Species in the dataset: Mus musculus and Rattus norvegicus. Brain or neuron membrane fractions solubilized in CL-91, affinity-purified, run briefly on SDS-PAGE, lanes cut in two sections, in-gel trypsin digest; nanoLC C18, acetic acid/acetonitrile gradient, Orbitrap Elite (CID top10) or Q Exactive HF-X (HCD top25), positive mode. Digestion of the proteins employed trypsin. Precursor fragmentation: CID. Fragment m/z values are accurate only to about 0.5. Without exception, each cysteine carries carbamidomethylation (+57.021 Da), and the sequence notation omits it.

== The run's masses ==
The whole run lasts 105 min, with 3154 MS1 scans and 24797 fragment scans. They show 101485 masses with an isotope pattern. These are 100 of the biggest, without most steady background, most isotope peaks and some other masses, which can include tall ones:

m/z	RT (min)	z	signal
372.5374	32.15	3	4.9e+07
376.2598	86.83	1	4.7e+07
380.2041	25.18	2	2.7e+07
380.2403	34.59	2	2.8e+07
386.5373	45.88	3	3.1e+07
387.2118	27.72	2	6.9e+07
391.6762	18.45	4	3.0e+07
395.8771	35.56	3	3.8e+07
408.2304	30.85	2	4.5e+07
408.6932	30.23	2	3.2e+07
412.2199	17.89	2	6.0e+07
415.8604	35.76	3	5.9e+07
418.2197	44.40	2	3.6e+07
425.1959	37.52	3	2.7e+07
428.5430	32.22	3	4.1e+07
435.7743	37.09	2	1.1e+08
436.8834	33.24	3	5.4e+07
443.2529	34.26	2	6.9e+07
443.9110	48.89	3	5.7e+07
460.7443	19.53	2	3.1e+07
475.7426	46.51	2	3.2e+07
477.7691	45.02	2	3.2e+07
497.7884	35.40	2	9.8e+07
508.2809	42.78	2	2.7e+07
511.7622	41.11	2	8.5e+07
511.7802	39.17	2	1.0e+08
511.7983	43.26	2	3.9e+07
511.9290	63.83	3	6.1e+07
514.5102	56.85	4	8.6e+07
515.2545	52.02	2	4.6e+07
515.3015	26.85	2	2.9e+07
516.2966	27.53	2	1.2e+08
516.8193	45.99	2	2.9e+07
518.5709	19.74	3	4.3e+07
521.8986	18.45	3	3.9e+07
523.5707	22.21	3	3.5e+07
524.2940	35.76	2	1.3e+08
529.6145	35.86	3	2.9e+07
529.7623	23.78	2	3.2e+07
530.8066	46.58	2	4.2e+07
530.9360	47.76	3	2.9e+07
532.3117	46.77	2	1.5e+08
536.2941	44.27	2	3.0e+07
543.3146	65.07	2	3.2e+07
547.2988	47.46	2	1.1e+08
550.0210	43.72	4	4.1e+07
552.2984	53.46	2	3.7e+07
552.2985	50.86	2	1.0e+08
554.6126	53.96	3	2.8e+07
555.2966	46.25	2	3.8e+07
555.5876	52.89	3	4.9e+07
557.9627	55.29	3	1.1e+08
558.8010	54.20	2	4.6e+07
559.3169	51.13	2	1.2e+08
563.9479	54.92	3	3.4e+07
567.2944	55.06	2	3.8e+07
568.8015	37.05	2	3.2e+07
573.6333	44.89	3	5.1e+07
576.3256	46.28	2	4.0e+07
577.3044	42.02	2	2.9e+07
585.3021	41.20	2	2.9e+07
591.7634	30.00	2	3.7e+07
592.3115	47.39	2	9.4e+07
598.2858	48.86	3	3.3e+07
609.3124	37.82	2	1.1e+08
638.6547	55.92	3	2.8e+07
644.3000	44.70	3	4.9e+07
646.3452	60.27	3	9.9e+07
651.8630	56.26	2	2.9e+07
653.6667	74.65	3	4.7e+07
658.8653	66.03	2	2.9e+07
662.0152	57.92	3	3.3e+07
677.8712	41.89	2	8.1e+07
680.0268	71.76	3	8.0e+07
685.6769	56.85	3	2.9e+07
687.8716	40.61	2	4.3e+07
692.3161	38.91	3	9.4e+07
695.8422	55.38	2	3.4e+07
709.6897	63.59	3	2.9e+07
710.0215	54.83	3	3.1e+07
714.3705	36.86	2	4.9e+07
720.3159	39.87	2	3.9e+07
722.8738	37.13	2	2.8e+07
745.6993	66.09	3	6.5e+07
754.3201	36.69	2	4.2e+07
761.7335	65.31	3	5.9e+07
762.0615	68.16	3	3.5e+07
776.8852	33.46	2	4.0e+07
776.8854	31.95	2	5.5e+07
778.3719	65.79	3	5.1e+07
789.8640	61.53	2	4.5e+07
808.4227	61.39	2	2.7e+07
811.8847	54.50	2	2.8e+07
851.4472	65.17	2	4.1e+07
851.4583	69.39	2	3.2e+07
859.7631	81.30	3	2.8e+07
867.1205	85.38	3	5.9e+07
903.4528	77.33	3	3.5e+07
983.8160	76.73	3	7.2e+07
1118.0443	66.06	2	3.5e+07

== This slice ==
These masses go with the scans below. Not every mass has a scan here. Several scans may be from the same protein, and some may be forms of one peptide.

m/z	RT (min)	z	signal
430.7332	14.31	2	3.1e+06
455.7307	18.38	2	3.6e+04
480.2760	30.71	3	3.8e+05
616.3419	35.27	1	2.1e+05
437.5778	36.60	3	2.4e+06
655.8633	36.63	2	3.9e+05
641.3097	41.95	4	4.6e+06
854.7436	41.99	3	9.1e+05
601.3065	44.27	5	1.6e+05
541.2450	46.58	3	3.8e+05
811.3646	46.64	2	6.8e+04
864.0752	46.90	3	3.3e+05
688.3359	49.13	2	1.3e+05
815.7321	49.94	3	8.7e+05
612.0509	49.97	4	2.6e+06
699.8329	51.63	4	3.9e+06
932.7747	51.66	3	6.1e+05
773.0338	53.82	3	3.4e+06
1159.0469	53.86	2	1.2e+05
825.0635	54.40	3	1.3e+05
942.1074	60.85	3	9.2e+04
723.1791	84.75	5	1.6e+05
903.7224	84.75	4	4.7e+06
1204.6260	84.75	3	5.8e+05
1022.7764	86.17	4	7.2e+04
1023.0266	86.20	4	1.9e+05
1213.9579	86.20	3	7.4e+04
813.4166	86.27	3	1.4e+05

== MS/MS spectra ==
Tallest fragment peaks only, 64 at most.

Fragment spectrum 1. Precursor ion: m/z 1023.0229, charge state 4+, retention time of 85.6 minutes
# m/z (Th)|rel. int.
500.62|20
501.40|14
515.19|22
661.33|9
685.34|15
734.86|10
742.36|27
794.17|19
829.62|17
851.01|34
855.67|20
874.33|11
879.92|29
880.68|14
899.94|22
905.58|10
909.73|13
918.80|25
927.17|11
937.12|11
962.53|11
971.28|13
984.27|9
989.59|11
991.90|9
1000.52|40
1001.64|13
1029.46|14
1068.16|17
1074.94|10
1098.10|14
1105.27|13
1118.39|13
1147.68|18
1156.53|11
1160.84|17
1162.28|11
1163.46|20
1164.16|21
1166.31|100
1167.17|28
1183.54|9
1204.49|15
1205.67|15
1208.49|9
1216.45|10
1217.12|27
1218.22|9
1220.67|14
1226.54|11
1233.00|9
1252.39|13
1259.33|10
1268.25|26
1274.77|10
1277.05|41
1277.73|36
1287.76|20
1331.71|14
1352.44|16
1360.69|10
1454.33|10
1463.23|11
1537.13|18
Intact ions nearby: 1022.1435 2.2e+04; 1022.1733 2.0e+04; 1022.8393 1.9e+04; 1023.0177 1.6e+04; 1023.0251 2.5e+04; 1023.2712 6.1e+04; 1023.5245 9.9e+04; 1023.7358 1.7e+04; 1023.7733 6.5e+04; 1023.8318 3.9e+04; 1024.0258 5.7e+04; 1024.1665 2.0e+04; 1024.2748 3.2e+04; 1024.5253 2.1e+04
Ranking:
- FVNEAVLCLQEGILATPAEGDIGAVFGLGFPPCLGGPFR - 60%
From: Trifunctional enzyme subunit alpha, mitochondrial (Hadha, Q8BMS1), if the peptide is right
Ion assignments: 1000.52 = y9 | 1001.64 = y9 isotope | 1029.46 = b9-NH3 | 1147.68 = y10 | 1156.53 = b10-H2O | 1162.28 = b22-H2O 2+ | 1166.31 = y23 2+ | 1204.49 = y11 | 1252.39 = y25 2+ | 1360.69 = b12

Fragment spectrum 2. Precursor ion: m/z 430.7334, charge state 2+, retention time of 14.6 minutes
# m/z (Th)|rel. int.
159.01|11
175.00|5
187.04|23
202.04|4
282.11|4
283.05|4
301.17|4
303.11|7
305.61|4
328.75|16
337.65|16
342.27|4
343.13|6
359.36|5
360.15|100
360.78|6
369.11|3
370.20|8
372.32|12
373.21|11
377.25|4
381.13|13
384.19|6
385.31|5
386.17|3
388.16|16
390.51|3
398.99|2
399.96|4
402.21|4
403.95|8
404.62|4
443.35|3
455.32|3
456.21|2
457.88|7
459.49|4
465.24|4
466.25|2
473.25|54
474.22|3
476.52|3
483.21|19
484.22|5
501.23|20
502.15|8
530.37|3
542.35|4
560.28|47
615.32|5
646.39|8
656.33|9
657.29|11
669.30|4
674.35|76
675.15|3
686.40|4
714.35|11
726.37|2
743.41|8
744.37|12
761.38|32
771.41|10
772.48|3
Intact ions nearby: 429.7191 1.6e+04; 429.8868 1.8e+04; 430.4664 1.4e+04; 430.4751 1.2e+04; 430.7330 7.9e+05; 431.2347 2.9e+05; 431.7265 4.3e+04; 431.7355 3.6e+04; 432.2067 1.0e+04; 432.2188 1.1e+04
Ranking:
- VSNSLGQR - 99%
From: Nectin-3 (Nectin3, Q9JLB9)
Ion assignments: 159.01 = a2 | 175.00 = y1 | 187.04 = b2 | 301.17 = b3 | 303.11 = y2 | 328.75 = y6-H2O 2+ | 337.65 = y6 2+ | 343.13 = y3-NH3 | 360.15 = y3 | 370.20 = b4-H2O | 372.32 = y7-H2O 2+ | 381.13 = y7 2+ | 388.16 = b4 | 473.25 = y4 | 474.22 = y4 isotope | 483.21 = b5-H2O | 501.23 = b5 | 502.15 = b5 isotope | 542.35 = y5-H2O | 560.28 = y5 | 656.33 = y6-H2O | 657.29 = y6-NH3 | 669.30 = b7-NH3 | 674.35 = y6 | 675.15 = y6 isotope | 686.40 = b7 | 743.41 = y7-H2O | 744.37 = y7-NH3 | 761.38 = y7

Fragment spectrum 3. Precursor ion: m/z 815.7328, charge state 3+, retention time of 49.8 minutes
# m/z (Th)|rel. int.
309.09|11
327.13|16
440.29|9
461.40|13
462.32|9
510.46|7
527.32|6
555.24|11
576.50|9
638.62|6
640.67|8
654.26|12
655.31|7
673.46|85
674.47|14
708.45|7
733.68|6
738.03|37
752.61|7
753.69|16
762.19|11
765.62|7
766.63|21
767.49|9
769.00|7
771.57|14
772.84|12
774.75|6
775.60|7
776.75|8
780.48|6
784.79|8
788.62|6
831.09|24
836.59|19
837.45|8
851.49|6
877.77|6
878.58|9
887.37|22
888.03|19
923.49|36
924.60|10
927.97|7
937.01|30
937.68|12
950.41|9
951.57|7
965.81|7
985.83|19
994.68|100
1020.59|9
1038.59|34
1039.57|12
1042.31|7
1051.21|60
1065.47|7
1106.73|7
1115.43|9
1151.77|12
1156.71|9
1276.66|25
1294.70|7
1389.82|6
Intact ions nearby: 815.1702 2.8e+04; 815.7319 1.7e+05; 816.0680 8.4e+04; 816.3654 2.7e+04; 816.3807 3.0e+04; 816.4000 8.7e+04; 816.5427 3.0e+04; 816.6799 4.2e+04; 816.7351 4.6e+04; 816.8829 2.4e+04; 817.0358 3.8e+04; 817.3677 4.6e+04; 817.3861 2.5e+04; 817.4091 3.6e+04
Ranking:
- ESQIDVLHQDELDSYPDSVKK - 99%
From: Nectin-3 (Nectin3, Q9JLB9)
Ion assignments: 327.13 = b3-H2O | 440.29 = b4-H2O | 461.40 = y4 | 555.24 = b5-H2O | 576.50 = y5 or y10 2+ | 673.46 = y6 | 674.47 = y6 isotope | 762.19 = b13 2+ or y13 2+ | 772.84 = y20 3+ | 831.09 = y14 2+ | 836.59 = y7 | 837.45 = y7 isotope | 887.37 = y15 2+ or b15 2+ | 923.49 = y8 | 924.60 = y8 isotope | 937.01 = y16 2+ | 994.68 = y17 2+ | 1020.59 = y9-H2O | 1038.59 = y9 | 1039.57 = y9 isotope | 1051.21 = y18 2+ | 1115.43 = y19 2+ | 1151.77 = y10 | 1276.66 = b11-H2O | 1294.70 = b11 | 1389.82 = b12-H2O

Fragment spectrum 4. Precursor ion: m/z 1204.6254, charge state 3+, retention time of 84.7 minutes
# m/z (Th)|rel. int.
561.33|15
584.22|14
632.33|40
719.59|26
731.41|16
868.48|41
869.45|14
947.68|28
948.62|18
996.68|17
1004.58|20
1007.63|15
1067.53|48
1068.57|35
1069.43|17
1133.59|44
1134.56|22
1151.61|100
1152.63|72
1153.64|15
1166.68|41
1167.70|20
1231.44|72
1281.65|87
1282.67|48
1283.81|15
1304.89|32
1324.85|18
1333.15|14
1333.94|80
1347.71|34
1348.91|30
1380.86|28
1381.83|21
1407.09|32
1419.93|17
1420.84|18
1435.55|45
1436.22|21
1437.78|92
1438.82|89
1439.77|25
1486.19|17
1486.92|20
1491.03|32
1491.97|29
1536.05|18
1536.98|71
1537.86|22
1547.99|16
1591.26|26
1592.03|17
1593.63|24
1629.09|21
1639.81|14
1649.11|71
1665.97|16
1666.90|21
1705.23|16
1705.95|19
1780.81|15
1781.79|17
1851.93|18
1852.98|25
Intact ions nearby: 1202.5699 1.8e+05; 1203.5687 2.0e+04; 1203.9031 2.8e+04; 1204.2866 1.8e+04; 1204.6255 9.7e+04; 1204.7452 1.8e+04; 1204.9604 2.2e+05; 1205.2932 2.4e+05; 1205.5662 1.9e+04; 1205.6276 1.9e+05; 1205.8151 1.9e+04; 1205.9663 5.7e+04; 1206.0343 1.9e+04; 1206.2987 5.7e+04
Ranking:
- KLDALTTGFGFPVGAATLADEVGVDVAQHVAEDLGK - 99%
From: Trifunctional enzyme subunit alpha, mitochondrial (Hadha, Q8BMS1)
Ion assignments: 561.33 = y5 | 632.33 = y6 | 719.59 = y14 2+ | 731.41 = y7 | 868.48 = y8 | 869.45 = y8 isotope | 947.68 = b9 | 948.62 = b9 isotope | 996.68 = y9 | 1004.58 = b10 | 1067.53 = y10 | 1068.57 = y10 isotope | 1151.61 = b11 | 1152.63 = b11 isotope | 1166.68 = y11 | 1167.70 = y11 isotope | 1231.44 = y25 2+ | 1281.65 = y12 | 1282.67 = y12 isotope | 1304.89 = y26 2+ | 1333.15 = y27 2+ | 1347.71 = b13 | 1380.86 = y13 | 1381.83 = y13 isotope | 1407.09 = y28 2+ | 1435.55 = y29 2+ | 1437.78 = y14 | 1438.82 = y14 isotope | 1486.19 = y30 2+ | 1491.03 = b30 2+ | 1591.26 = b32 2+ | 1639.81 = b33-NH3 2+ or b33-H2O 2+ | 1665.97 = y16 | 1705.23 = b34 2+ | 1780.81 = y17 | 1781.79 = y17 isotope | 1851.93 = y18 | 1852.98 = y18 isotope

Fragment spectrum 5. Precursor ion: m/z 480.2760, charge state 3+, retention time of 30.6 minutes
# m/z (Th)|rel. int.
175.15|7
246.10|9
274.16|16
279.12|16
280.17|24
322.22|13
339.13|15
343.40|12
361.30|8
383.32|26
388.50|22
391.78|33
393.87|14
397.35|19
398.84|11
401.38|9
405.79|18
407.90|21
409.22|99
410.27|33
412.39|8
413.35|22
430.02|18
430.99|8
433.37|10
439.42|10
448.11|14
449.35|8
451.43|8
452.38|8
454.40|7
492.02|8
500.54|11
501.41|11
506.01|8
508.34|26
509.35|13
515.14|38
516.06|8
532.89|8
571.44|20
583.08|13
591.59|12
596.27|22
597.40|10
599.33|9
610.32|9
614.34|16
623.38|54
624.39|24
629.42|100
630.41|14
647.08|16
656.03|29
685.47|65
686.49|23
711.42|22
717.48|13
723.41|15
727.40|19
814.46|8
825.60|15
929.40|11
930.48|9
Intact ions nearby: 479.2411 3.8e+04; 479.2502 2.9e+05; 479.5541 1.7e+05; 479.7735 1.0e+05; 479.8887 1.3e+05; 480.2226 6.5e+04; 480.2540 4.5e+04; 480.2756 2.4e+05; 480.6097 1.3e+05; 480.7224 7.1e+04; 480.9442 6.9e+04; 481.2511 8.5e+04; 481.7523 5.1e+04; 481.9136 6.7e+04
Ranking:
- KENKNPVNNLIR - 99%
From: Nectin-3 (Nectin3, Q9JLB9)
Ion assignments: 175.15 = y1 | 383.32 = y3-H2O | 401.38 = y3 | 405.79 = b7 2+ | 413.35 = y7 2+ | 515.14 = y4 | 516.06 = y4 isotope | 591.59 = y10 2+ | 596.27 = b5-H2O | 597.40 = b5-H2O isotope | 614.34 = b5 | 629.42 = y5 | 630.41 = y5 isotope | 656.03 = y11 2+ | 711.42 = b6 | 825.60 = y7

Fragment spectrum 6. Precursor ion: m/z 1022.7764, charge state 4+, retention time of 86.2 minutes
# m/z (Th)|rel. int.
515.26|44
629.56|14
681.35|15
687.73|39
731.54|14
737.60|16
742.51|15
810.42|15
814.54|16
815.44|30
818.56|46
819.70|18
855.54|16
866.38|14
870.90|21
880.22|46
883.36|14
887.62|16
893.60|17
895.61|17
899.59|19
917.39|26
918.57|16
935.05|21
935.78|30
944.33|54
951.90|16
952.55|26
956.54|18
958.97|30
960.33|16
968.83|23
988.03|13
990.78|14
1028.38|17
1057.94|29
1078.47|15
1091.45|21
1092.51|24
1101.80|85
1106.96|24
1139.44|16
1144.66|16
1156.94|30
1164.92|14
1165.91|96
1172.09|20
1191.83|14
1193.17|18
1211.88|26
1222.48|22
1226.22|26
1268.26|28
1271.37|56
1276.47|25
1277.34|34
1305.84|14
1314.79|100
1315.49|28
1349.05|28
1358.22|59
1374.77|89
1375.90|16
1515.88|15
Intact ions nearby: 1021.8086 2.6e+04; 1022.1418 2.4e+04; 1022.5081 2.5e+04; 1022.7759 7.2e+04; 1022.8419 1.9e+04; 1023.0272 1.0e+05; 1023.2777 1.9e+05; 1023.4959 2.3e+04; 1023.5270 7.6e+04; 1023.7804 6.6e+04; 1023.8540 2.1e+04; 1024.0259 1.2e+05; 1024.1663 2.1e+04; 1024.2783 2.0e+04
Ranking:
- VKDAAEATLTCIMQLLGAFPSPSGPASPCSLVNETTLIK - 90%
From: Ral GTPase-activating protein subunit beta (Ralgapb, Q8BQZ4)
Ion assignments: 731.54 = y13 2+ | 815.44 = y15 2+ | 818.56 = y7 | 819.70 = y7 isotope | 880.22 = b16 2+ | 887.62 = y17 2+ | 917.39 = y8 | 918.57 = y8 isotope | 944.33 = b18 2+ | 1028.38 = y20 2+ | 1101.80 = y21 2+ | 1165.91 = y23 2+ | 1222.48 = y24 2+ | 1277.34 = y11 | 1374.77 = y12 | 1375.90 = y12 isotope

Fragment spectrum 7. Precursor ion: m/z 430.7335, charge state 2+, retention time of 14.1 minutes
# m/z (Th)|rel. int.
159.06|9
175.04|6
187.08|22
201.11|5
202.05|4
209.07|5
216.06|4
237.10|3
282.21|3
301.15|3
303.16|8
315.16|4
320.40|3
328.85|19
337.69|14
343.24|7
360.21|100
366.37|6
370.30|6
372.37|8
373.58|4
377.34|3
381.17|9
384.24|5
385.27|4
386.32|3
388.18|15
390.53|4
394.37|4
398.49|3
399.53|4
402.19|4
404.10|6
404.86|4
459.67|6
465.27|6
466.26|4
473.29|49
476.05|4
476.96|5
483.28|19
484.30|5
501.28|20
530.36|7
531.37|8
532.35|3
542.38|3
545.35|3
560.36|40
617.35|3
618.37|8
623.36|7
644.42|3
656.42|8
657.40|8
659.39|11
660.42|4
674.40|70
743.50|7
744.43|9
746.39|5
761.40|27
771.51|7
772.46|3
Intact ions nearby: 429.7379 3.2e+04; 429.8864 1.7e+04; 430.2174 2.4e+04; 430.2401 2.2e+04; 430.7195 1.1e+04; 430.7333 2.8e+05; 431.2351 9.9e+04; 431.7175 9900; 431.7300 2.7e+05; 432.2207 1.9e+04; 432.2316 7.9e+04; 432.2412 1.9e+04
The same precursor as scan 2. Recurring here: scan 2's y2, y3, y4, y5, y6, y6 2+, y7 and y7 2+.
Ranking:
- VSNSLGQR - 99%
From: Nectin-3 (Nectin3, Q9JLB9)
Ion assignments: 159.06 = a2 | 175.04 = y1 | 187.08 = b2 | 301.15 = b3 | 303.16 = y2 | 328.85 = y6-H2O 2+ | 337.69 = y6 2+ | 360.21 = y3 | 372.37 = y7-H2O 2+ | 381.17 = y7 2+ | 388.18 = b4 | 473.29 = y4 | 483.28 = b5-H2O | 501.28 = b5 | 542.38 = y5-H2O | 560.36 = y5 | 656.42 = y6-H2O | 674.40 = y6 | 744.43 = y7-NH3 | 761.40 = y7

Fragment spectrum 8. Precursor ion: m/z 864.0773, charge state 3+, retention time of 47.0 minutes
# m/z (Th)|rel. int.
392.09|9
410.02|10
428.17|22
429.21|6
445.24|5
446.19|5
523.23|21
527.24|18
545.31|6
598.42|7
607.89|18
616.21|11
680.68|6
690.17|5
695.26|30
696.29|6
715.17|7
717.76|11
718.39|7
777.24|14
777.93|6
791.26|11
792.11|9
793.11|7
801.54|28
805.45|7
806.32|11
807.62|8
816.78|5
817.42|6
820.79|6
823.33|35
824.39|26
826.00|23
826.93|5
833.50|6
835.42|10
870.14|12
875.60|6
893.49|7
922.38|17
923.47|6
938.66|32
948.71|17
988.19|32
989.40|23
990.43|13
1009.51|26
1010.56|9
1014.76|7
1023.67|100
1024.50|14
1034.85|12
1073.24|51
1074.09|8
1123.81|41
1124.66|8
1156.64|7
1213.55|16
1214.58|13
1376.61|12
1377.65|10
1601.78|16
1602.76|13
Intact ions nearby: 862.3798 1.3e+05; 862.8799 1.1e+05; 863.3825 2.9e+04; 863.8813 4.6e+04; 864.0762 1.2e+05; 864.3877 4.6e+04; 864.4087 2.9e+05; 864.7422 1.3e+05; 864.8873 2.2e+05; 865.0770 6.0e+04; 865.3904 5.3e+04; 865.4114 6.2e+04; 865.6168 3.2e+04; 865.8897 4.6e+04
Ranking:
- [Formyl]-STQTVAVHHPQYGFSVQGDYQGR - 40%
- S[Formyl]TQTVAVHHPQYGFSVQGDYQGR - 30%
- ST[Formyl]QTVAVHHPQYGFSVQGDYQGR - 15%
From: Nectin-3 (Nectin3, Q9JLB9)
Ion assignments for the leading candidate: 428.17 = b4-H2O | 446.19 = b4 | 523.23 = y4 | 527.24 = b5-H2O | 545.31 = b5 | 607.89 = b11 2+ | 616.21 = b6 | 695.26 = y6 | 696.29 = y6 isotope | 717.76 = b13 2+ | 791.26 = b14 2+ | 801.54 = y14 2+ | 805.45 = y7-H2O | 806.32 = y7-NH3 or b22 3+ | 823.33 = y7 | 826.00 = b15-H2O 2+ or y22 3+ | 870.14 = y15 2+ | 875.60 = b16-H2O 2+ | 922.38 = y8 | 923.47 = y8 isotope | 938.66 = y16 2+ | 948.71 = b17 2+ | 988.19 = y17 2+ | 1009.51 = y9 | 1010.56 = y9 isotope | 1023.67 = y18 2+ | 1034.85 = b19 2+ | 1073.24 = y19 2+ | 1123.81 = y20 2+ | 1156.64 = y10 | 1213.55 = y11 | 1376.61 = y12 | 1601.78 = y14 | 1602.76 = y14 isotope

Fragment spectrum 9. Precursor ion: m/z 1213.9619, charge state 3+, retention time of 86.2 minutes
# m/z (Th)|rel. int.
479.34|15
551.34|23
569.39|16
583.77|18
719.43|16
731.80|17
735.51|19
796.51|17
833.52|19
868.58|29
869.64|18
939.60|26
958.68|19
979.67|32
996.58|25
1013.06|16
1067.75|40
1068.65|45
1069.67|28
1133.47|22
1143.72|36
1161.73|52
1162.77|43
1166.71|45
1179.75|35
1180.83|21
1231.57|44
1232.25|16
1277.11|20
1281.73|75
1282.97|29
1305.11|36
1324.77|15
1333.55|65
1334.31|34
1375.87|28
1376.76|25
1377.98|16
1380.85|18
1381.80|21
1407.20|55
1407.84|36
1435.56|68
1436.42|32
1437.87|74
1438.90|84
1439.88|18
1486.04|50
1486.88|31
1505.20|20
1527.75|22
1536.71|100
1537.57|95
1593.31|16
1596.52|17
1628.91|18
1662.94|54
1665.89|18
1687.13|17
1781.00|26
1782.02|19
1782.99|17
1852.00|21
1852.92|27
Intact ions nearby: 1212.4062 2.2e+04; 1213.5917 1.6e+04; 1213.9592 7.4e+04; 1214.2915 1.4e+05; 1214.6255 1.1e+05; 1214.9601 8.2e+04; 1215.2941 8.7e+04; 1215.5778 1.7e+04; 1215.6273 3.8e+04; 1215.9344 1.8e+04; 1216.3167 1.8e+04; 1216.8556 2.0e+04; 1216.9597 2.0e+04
Relative to scan 4, this peptide measures about 28.01 Da heavier. The peaks in common include that scan's y17, y18, y25 2+, y26 2+, y27 2+, y28 2+, y29 2+ and y30 2+. Shifted by that mass, divided by the ion's charge: that scan's b11 to 1179.75, b13 to 1375.87, b30 2+ to 1505.20.
Ranking:
- [Formyl]-KLDALTTGFGFPVGAATLADEVGVDVAQHVAEDLGK - 75%
From: Trifunctional enzyme subunit alpha, mitochondrial (Hadha, Q8BMS1), if the peptide is right
Ion assignments: 551.34 = b5-H2O | 569.39 = b5 | 719.43 = y14 2+ | 833.52 = y16 2+ | 868.58 = y8 | 869.64 = y8 isotope | 958.68 = b9-NH3 | 996.58 = y9 | 1067.75 = y10 | 1133.47 = y23 2+ | 1161.73 = b11-H2O | 1162.77 = b11-H2O isotope | 1166.71 = y11 | 1179.75 = b11 | 1180.83 = b11 isotope | 1231.57 = y25 2+ | 1281.73 = y12 | 1305.11 = y26 2+ | 1333.55 = y27 2+ | 1375.87 = b13 | 1376.76 = b13 isotope | 1380.85 = y13 | 1407.20 = y28 2+ | 1435.56 = y29 2+ | 1437.87 = y14 | 1486.04 = y30 2+ | 1505.20 = b30 2+ | 1536.71 = y31 2+ | 1665.89 = y16 | 1781.00 = y17 | 1782.02 = y17 isotope | 1852.00 = y18 | 1852.92 = y18 isotope

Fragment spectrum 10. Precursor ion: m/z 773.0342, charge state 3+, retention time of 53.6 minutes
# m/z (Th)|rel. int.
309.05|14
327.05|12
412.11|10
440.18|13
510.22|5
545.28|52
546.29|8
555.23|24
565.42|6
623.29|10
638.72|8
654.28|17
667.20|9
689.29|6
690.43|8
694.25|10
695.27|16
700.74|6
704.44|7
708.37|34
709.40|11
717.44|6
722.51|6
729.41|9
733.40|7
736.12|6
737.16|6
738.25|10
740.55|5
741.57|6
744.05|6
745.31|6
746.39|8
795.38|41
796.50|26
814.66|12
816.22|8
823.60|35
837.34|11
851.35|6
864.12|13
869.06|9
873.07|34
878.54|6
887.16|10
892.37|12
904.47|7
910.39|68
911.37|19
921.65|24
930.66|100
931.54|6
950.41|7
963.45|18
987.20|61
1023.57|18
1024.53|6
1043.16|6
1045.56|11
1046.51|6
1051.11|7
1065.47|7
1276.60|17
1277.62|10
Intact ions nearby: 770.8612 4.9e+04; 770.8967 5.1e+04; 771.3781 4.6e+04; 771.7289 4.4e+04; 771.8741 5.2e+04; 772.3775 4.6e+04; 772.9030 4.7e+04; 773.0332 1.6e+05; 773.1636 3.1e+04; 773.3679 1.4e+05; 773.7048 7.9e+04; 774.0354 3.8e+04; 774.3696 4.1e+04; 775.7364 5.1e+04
Relative to scan 3, this peptide measures about 128.10 Da lighter. Shifted by that mass: that scan's y6 to 545.28 (y5 here), y7 to 708.37 (y6 here), y8 to 795.38 (y7 here), y9 to 910.39 (y8 here), y10 to 1023.57 (y9 here).
Ranking:
- ESQIDVLHQDELDSYPDSVK - 99%
From: Nectin-3 (Nectin3, Q9JLB9)
Ion assignments: 327.05 = b3-H2O | 440.18 = b4-H2O | 545.28 = y5 | 546.29 = y5 isotope | 555.23 = b5-H2O | 654.28 = b6-H2O | 689.29 = y12-H2O 2+ | 690.43 = y6-H2O | 704.44 = b12 2+ | 708.37 = y6 | 709.40 = y6 isotope | 795.38 = y7 | 796.50 = y7 isotope | 823.60 = y14 2+ | 864.12 = y15-H2O 2+ | 873.07 = y15 2+ | 887.16 = b15 2+ | 892.37 = y8-H2O | 904.47 = b8-H2O | 910.39 = y8 | 911.37 = y8 isotope | 921.65 = y16-H2O 2+ | 930.66 = y16 2+ | 987.20 = y17 2+ | 1023.57 = y9 | 1024.53 = y9 isotope | 1051.11 = y18 2+ | 1276.60 = b11-H2O | 1277.62 = b11-H2O isotope

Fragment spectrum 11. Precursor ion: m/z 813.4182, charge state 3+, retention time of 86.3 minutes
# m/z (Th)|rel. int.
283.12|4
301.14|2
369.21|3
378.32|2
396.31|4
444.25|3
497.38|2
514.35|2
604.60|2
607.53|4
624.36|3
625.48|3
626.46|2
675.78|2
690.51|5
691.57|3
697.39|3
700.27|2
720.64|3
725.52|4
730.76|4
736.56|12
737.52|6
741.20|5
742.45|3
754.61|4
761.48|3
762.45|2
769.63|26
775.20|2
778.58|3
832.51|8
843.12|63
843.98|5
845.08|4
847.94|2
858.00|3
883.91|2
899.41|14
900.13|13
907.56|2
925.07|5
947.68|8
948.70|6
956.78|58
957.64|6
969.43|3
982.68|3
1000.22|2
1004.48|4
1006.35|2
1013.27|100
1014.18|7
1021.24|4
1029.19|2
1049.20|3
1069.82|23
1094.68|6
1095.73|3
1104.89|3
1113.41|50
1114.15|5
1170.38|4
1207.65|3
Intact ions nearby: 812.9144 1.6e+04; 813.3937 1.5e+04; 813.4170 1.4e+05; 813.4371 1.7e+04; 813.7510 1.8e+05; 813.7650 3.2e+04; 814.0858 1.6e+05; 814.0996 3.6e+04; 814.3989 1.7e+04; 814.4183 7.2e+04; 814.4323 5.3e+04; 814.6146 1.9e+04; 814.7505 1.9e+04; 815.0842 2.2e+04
Ranking:
- VNSILNLFGSWLFDAAFVHCK - 99%
From: Ral GTPase-activating protein subunit beta (Ralgapb, Q8BQZ4)
Ion assignments: 690.51 = y5 | 691.57 = y5 isotope | 736.56 = b7-H2O | 754.61 = b7 | 761.48 = y6 | 769.63 = y13 2+ | 832.51 = y7 | 843.12 = y14 2+ | 899.41 = y15 2+ | 947.68 = y8 or y16-H2O 2+ | 956.78 = y16 2+ | 1013.27 = y17 2+ | 1069.82 = y18 2+ | 1094.68 = y9 | 1095.73 = y9 isotope | 1113.41 = y19 2+ | 1170.38 = y20 2+ | 1207.65 = y10

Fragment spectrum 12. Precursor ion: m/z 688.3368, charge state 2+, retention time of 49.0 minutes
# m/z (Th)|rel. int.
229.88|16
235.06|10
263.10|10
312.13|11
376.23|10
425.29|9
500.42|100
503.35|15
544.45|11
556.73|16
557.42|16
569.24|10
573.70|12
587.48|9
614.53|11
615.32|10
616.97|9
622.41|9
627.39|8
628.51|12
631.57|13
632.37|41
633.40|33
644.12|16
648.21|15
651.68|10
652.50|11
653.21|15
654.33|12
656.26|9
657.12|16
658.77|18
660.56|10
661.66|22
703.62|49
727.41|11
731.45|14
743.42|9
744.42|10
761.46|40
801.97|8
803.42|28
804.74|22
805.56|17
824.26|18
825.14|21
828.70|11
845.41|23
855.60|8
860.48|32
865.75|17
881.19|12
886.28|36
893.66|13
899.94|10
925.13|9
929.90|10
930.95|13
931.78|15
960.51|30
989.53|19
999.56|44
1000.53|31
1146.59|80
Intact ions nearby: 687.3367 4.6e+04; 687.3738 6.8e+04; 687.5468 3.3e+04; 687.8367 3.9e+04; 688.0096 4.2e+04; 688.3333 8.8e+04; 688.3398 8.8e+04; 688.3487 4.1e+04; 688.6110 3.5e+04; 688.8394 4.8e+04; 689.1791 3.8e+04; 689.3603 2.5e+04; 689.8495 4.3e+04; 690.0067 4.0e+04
Ranking:
- TQWN[Deamidated]NVENLTR - 95%
From: Nectin-3 (Nectin3, Q9JLB9)
Ion assignments: 503.35 = y4 | 632.37 = y5 | 727.41 = b6-NH3 | 731.45 = y6 | 744.42 = b6 | 845.41 = y7 | 960.51 = y8 | 1146.59 = y9

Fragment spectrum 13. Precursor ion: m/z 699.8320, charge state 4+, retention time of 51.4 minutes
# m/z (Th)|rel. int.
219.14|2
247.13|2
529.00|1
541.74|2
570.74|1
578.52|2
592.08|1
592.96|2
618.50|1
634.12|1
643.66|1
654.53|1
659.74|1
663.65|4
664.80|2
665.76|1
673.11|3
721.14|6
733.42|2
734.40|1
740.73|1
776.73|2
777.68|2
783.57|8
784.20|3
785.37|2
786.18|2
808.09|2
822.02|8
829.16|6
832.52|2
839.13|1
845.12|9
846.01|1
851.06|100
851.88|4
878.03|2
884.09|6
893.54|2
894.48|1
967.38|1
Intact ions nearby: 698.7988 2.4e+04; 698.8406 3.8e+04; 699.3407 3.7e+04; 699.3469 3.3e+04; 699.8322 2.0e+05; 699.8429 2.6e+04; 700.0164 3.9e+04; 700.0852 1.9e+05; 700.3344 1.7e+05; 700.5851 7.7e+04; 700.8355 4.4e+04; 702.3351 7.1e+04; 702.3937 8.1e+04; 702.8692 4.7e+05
Ranking:
- FVSDERYNESEDGLVSHVDGSVISR - 99%
From: Nectin-3 (Nectin3, Q9JLB9)
Ion assignments: 219.14 = a2 | 247.13 = b2 | 663.65 = y13 2+ | 721.14 = y14 2+ | 733.42 = y7 | 783.57 = y21 3+ | 829.16 = y16 2+ | 845.12 = y23-H2O 3+ or y23-NH3 3+ | 851.06 = y23 3+ | 893.54 = y17 2+

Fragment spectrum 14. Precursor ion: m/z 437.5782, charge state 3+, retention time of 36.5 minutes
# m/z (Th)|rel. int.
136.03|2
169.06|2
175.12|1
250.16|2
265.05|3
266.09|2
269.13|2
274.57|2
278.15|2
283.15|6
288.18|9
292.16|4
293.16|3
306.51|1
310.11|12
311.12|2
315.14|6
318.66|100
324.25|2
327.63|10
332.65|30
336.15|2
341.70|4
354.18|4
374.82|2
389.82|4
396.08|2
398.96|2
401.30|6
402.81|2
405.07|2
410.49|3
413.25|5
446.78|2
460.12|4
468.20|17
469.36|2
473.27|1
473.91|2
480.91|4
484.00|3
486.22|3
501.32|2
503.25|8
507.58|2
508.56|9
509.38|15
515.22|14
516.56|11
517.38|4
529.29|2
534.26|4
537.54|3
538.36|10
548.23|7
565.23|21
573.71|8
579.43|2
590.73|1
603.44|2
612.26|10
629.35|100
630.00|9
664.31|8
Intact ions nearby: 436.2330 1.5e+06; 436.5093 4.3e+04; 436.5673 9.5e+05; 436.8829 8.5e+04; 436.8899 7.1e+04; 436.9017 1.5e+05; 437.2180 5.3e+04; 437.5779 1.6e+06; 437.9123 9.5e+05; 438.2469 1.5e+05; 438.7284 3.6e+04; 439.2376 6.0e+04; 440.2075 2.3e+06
Compared with scan 5, this peptide measures about 128.09 Da lighter. Recurring here: scan 5's y3, y4, y5 and y7 2+. Shifted by that mass, divided by the ion's charge: that scan's b5 to 486.22 (b4 here), b7 2+ to 341.70 (b6 2+ here).
Ranking:
- ENKNPVNNLIR - 99%
From: Nectin-3 (Nectin3, Q9JLB9)
Ion assignments: 288.18 = y2 | 292.16 = b5 2+ | 315.14 = y5 2+ | 332.65 = b6-H2O 2+ | 341.70 = b6 2+ | 354.18 = b3-H2O | 401.30 = y3 | 413.25 = y7 2+ | 468.20 = b4-H2O | 469.36 = b4-H2O isotope | 486.22 = b4 | 503.25 = b9-H2O 2+ | 515.22 = y4 | 534.26 = y9 2+ | 565.23 = b5-H2O | 612.26 = y5-NH3 | 629.35 = y5

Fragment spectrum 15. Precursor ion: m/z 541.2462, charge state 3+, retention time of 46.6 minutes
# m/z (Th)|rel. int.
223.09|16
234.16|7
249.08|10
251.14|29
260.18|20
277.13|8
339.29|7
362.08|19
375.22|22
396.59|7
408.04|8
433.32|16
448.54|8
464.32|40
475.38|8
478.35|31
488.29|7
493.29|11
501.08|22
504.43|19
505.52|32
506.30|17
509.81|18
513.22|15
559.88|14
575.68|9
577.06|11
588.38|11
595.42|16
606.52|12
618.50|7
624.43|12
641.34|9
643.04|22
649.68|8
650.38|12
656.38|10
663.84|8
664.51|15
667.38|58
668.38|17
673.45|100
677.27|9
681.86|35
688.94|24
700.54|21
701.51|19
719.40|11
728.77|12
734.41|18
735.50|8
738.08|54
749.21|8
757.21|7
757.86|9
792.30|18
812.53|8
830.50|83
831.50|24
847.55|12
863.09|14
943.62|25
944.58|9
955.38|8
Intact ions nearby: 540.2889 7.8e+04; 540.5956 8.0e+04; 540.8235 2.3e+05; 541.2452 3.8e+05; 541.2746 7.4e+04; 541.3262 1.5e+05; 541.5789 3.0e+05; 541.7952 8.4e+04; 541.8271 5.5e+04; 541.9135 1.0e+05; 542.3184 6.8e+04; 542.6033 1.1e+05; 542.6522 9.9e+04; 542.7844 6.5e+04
Ranking:
- FERPM[Oxidation]DYYEDLK - 99%
From: Nectin-3 (Nectin3, Q9JLB9)
Ion assignments: 249.08 = a2 | 260.18 = y2 | 277.13 = b2 | 339.29 = b5 2+ | 375.22 = y3 | 396.59 = b6 2+ | 433.32 = b3 | 464.32 = y7-H2O 2+ | 478.35 = b7 2+ | 504.43 = y4 | 513.22 = b4-NH3 | 559.88 = b8 2+ | 595.42 = y9 2+ | 624.43 = b9 2+ | 667.38 = y5 | 668.38 = y5 isotope | 673.45 = y10 2+ | 677.27 = b5 | 681.86 = b10 2+ | 738.08 = y11 2+ | 792.30 = b6 | 830.50 = y6 | 831.50 = y6 isotope | 955.38 = b7

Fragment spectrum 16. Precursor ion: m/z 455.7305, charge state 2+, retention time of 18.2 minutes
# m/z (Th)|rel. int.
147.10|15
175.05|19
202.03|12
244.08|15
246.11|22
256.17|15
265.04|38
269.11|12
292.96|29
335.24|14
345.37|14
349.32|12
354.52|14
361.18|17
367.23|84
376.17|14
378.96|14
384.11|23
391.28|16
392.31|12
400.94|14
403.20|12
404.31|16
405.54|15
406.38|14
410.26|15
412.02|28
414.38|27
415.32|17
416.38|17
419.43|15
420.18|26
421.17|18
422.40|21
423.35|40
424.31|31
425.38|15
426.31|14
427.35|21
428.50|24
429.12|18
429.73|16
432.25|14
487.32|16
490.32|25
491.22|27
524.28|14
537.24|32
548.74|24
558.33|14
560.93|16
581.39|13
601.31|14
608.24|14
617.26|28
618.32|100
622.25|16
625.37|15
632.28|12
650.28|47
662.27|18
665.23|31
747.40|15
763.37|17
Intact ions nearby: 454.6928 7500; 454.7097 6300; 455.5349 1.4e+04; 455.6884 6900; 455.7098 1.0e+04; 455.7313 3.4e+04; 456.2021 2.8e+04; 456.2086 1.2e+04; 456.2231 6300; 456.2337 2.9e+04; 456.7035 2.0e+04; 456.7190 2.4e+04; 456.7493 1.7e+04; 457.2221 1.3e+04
Ranking:
- YEQEITK - 60%
Ion assignments: 147.10 = y1 | 265.04 = a2 | 292.96 = b2 | 361.18 = y3 | 403.20 = b3-H2O | 490.32 = y4 | 618.32 = y5 | 747.40 = y6

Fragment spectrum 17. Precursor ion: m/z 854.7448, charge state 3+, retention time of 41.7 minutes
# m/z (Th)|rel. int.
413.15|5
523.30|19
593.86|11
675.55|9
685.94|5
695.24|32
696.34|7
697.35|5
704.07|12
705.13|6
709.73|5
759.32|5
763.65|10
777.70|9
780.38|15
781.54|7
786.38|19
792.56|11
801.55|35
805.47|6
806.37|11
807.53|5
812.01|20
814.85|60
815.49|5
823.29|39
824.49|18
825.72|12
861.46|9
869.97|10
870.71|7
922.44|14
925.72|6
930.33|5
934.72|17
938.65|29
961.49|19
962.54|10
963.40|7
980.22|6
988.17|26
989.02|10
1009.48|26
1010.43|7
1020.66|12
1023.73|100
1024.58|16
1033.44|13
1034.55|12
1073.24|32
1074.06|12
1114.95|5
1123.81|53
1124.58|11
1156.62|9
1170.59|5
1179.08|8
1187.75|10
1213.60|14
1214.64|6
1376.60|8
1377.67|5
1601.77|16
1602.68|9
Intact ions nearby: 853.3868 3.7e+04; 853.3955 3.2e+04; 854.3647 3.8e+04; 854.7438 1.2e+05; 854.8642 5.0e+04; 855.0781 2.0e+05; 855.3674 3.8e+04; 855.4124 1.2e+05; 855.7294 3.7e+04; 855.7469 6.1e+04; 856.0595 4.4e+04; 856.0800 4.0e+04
Ranking:
- STQTVAVHHPQYGFSVQGDYQGR - 99%
From: Nectin-3 (Nectin3, Q9JLB9)
Ion assignments: 523.30 = y4 | 593.86 = b11 2+ | 675.55 = b12 2+ | 695.24 = y6 | 696.34 = y6 isotope | 704.07 = b13 2+ | 777.70 = b14 2+ or b21 3+ | 801.55 = y14 2+ | 805.47 = y7-H2O | 806.37 = y7-NH3 or b8-H2O | 812.01 = b15-H2O 2+ | 823.29 = y7 | 869.97 = y15 2+ | 870.71 = b16 2+ | 922.44 = y8 | 934.72 = b17 2+ | 938.65 = y16 2+ | 961.49 = b9 | 962.54 = b9 isotope | 988.17 = y17 2+ | 1009.48 = y9 | 1010.43 = y9 isotope | 1020.66 = b19 2+ | 1023.73 = y18 2+ | 1073.24 = y19 2+ | 1123.81 = y20 2+ | 1156.62 = y10 | 1187.75 = y21 2+ | 1213.60 = y11 | 1214.64 = y11 isotope | 1376.60 = y12 | 1377.67 = y12 isotope | 1601.77 = y14 | 1602.68 = y14 isotope

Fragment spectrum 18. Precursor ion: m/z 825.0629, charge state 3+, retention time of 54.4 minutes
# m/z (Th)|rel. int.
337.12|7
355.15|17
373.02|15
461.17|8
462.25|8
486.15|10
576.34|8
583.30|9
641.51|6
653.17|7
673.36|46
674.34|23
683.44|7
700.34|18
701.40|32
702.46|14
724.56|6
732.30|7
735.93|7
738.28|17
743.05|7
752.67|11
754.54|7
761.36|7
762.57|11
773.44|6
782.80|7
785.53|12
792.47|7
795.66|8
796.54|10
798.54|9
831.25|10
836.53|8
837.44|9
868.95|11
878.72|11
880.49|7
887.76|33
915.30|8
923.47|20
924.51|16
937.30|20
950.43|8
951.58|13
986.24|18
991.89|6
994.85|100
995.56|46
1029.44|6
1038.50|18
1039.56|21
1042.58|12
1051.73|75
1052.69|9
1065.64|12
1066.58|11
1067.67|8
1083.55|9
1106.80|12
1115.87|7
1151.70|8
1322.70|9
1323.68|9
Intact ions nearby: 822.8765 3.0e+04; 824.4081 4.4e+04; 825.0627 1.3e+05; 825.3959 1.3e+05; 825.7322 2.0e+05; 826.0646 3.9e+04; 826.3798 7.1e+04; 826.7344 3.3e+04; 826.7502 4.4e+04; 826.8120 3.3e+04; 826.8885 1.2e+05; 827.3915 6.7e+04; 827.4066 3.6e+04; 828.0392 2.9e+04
Against scan 3, the neutral mass is about 27.99 Da heavier. Recurring here: that scan's y6, y7, y8, y9, y10, y14 2+, y16 2+ and y17 2+. Shifted by that mass: that scan's b11 to 1322.70.
Ranking:
- [Formyl]-ESQIDVLHQDELDSYPDSVKK - 70%
- ES[Formyl]QIDVLHQDELDSYPDSVKK - 15%
From: Nectin-3 (Nectin3, Q9JLB9)
Ion assignments for the leading candidate: 337.12 = y6 2+ | 355.15 = b3-H2O | 373.02 = b3 | 461.17 = y4 | 486.15 = b4 | 583.30 = b5-H2O | 673.36 = y6 | 674.34 = y6 isotope | 700.34 = b6 | 701.40 = y18 3+ | 762.57 = y13 2+ | 831.25 = y14 2+ | 836.53 = y7 | 887.76 = y15 2+ | 923.47 = y8 | 937.30 = y16 2+ | 950.43 = b8 | 994.85 = y17 2+ | 1038.50 = y9 | 1151.70 = y10 | 1322.70 = b11 | 1323.68 = b11 isotope

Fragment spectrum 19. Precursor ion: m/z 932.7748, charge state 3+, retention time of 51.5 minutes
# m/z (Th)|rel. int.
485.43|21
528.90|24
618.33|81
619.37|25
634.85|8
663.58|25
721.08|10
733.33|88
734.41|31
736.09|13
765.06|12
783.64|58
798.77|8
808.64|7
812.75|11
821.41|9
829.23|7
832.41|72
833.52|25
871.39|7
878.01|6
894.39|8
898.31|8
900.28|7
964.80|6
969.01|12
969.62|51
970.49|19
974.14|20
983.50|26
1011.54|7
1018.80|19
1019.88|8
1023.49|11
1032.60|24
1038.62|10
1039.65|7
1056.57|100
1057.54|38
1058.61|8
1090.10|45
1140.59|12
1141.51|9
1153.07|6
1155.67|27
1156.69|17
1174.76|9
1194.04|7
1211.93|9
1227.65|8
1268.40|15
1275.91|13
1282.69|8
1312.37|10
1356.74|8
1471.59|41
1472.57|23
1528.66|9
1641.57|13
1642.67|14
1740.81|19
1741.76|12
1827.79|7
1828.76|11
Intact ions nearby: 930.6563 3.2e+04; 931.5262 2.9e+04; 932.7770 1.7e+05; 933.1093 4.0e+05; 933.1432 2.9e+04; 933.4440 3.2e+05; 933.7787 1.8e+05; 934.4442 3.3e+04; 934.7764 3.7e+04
The same neutral mass as scan 13, at another charge and at about the same time. Recurring here: that scan's y7, y13 2+, y14 2+, y16 2+ and y21 3+.
Ranking:
- FVSDERYNESEDGLVSHVDGSVISR - 99%
From: Nectin-3 (Nectin3, Q9JLB9)
Ion assignments: 485.43 = y9 2+ | 528.90 = y10 2+ | 618.33 = y6 | 619.37 = y6 isotope | 634.85 = y12 2+ | 663.58 = y13 2+ | 721.08 = y14 2+ | 733.33 = y7 | 765.06 = b13 2+ | 783.64 = y21 3+ | 821.41 = b14 2+ | 829.23 = y16 2+ | 832.41 = y8 | 833.52 = y8 isotope | 871.39 = b15 2+ | 969.62 = y9 | 970.49 = y9 isotope | 974.14 = b17-H2O 2+ | 1011.54 = b8 | 1038.62 = y10-H2O | 1039.65 = y10-H2O isotope | 1056.57 = y10 | 1057.54 = y10 isotope | 1090.10 = b19 2+ | 1140.59 = b9 | 1141.51 = b9 isotope | 1153.07 = b21-H2O 2+ | 1155.67 = y11 | 1156.69 = y11 isotope | 1174.76 = y21 2+ | 1211.93 = b22 2+ | 1227.65 = b10 | 1268.40 = b23 2+ | 1275.91 = y23 2+ | 1471.59 = b12 | 1472.57 = b12 isotope | 1528.66 = b13 | 1641.57 = b14 | 1642.67 = b14 isotope | 1740.81 = b15 | 1741.76 = b15 isotope | 1827.79 = b16

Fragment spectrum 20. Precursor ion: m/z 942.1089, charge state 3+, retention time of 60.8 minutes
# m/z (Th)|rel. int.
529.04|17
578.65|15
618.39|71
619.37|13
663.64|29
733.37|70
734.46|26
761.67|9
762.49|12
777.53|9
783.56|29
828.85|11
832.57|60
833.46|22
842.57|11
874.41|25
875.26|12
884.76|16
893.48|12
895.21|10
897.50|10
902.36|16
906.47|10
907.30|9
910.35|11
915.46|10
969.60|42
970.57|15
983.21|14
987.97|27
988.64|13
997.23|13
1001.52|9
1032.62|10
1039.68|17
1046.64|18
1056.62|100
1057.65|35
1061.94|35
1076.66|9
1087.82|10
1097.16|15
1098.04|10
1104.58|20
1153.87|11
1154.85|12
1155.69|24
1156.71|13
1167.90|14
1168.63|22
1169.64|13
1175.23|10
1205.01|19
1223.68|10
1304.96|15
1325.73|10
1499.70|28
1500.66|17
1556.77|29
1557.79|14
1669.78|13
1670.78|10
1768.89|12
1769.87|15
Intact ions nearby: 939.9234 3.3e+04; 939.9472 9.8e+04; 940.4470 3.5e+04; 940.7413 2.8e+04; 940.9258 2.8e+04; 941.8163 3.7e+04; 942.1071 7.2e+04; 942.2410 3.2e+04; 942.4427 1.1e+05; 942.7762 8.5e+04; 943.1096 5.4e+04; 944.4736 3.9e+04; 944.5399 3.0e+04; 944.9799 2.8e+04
Ranking:
- [Formyl]-FVSDERYNESEDGLVSHVDGSVISR - 25%
- FVS[Formyl]DERYNESEDGLVSHVDGSVISR - 10%
From: Nectin-3 (Nectin3, Q9JLB9), if the peptide is right
Ion assignments for the leading candidate: 529.04 = y10 2+ | 578.65 = y11 2+ | 618.39 = y6 | 619.37 = y6 isotope | 663.64 = y13 2+ | 733.37 = y7 | 734.46 = y7 isotope | 762.49 = b6 | 828.85 = y16 2+ | 832.57 = y8 | 833.46 = y8 isotope | 893.48 = y17 2+ | 897.50 = a7 | 969.60 = y9 | 970.57 = y9 isotope | 987.97 = b17-H2O 2+ | 997.23 = b17 2+ | 1039.68 = b8 or y10-NH3 | 1046.64 = b18 2+ | 1056.62 = y10 | 1057.65 = y10 isotope | 1155.69 = y11 | 1156.71 = y11 isotope | 1168.63 = b9 | 1169.64 = b9 isotope | 1499.70 = b12 | 1500.66 = b12 isotope | 1556.77 = b13 | 1557.79 = b13 isotope | 1669.78 = b14 | 1670.78 = b14 isotope | 1768.89 = b15 | 1769.87 = b15 isotope

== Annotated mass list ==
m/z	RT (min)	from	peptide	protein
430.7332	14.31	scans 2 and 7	VSNSLGQR	Nectin3
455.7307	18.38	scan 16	YEQEITK (uncertain)	-
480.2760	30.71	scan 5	KENKNPVNNLIR	Nectin3
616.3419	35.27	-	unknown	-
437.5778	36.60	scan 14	ENKNPVNNLIR	Nectin3
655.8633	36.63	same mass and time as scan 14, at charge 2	ENKNPVNNLIR	Nectin3
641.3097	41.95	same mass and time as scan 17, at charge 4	STQTVAVHHPQYGFSVQGDYQGR	Nectin3
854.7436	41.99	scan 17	STQTVAVHHPQYGFSVQGDYQGR	Nectin3
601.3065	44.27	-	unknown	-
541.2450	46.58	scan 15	FERPM[Oxidation]DYYEDLK	Nectin3
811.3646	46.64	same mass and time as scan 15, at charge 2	FERPM[Oxidation]DYYEDLK	Nectin3
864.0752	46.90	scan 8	[Formyl]-STQTVAVHHPQYGFSVQGDYQGR (site uncertain)	Nectin3
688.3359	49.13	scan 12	TQWN[Deamidated]NVENLTR	Nectin3
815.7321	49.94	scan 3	ESQIDVLHQDELDSYPDSVKK	Nectin3
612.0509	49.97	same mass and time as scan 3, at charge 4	ESQIDVLHQDELDSYPDSVKK	Nectin3
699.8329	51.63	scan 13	FVSDERYNESEDGLVSHVDGSVISR	Nectin3
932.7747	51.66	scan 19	FVSDERYNESEDGLVSHVDGSVISR	Nectin3
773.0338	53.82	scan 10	ESQIDVLHQDELDSYPDSVK	Nectin3
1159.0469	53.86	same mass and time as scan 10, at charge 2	ESQIDVLHQDELDSYPDSVK	Nectin3
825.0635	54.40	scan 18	[Formyl]-ESQIDVLHQDELDSYPDSVKK (site uncertain)	Nectin3
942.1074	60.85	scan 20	[Formyl]-FVSDERYNESEDGLVSHVDGSVISR (only a guess)	Nectin3, if the peptide is right
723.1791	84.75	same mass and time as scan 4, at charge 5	KLDALTTGFGFPVGAATLADEVGVDVAQHVAEDLGK	Hadha
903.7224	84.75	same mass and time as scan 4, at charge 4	KLDALTTGFGFPVGAATLADEVGVDVAQHVAEDLGK	Hadha
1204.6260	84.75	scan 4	KLDALTTGFGFPVGAATLADEVGVDVAQHVAEDLGK	Hadha
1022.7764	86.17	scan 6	VKDAAEATLTCIMQLLGAFPSPSGPASPCSLVNETTLIK	Ralgapb
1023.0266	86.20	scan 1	FVNEAVLCLQEGILATPAEGDIGAVFGLGFPPCLGGPFR (uncertain)	Hadha, if the peptide is right
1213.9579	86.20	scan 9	[Formyl]-KLDALTTGFGFPVGAATLADEVGVDVAQHVAEDLGK (uncertain)	Hadha, if the peptide is right
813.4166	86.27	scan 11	VNSILNLFGSWLFDAAFVHCK	Ralgapb

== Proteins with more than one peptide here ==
- Scans 2, 3, 5, 7, 8, 10, 12, 13, 14, 15, 17, 18 and 19: 9 peptides of Nectin-3 (Nectin3, Q9JLB9). These scans cover residues 98-120, 340-347, 452-483, 493-515 and 520-544 of its 549 residues. Scan 20 may belong here too.
- Scans 6 and 11: 2 peptides of Ral GTPase-activating protein subunit beta (Ralgapb, Q8BQZ4). These scans cover residues 440-460 and 884-922 of its 1484 residues.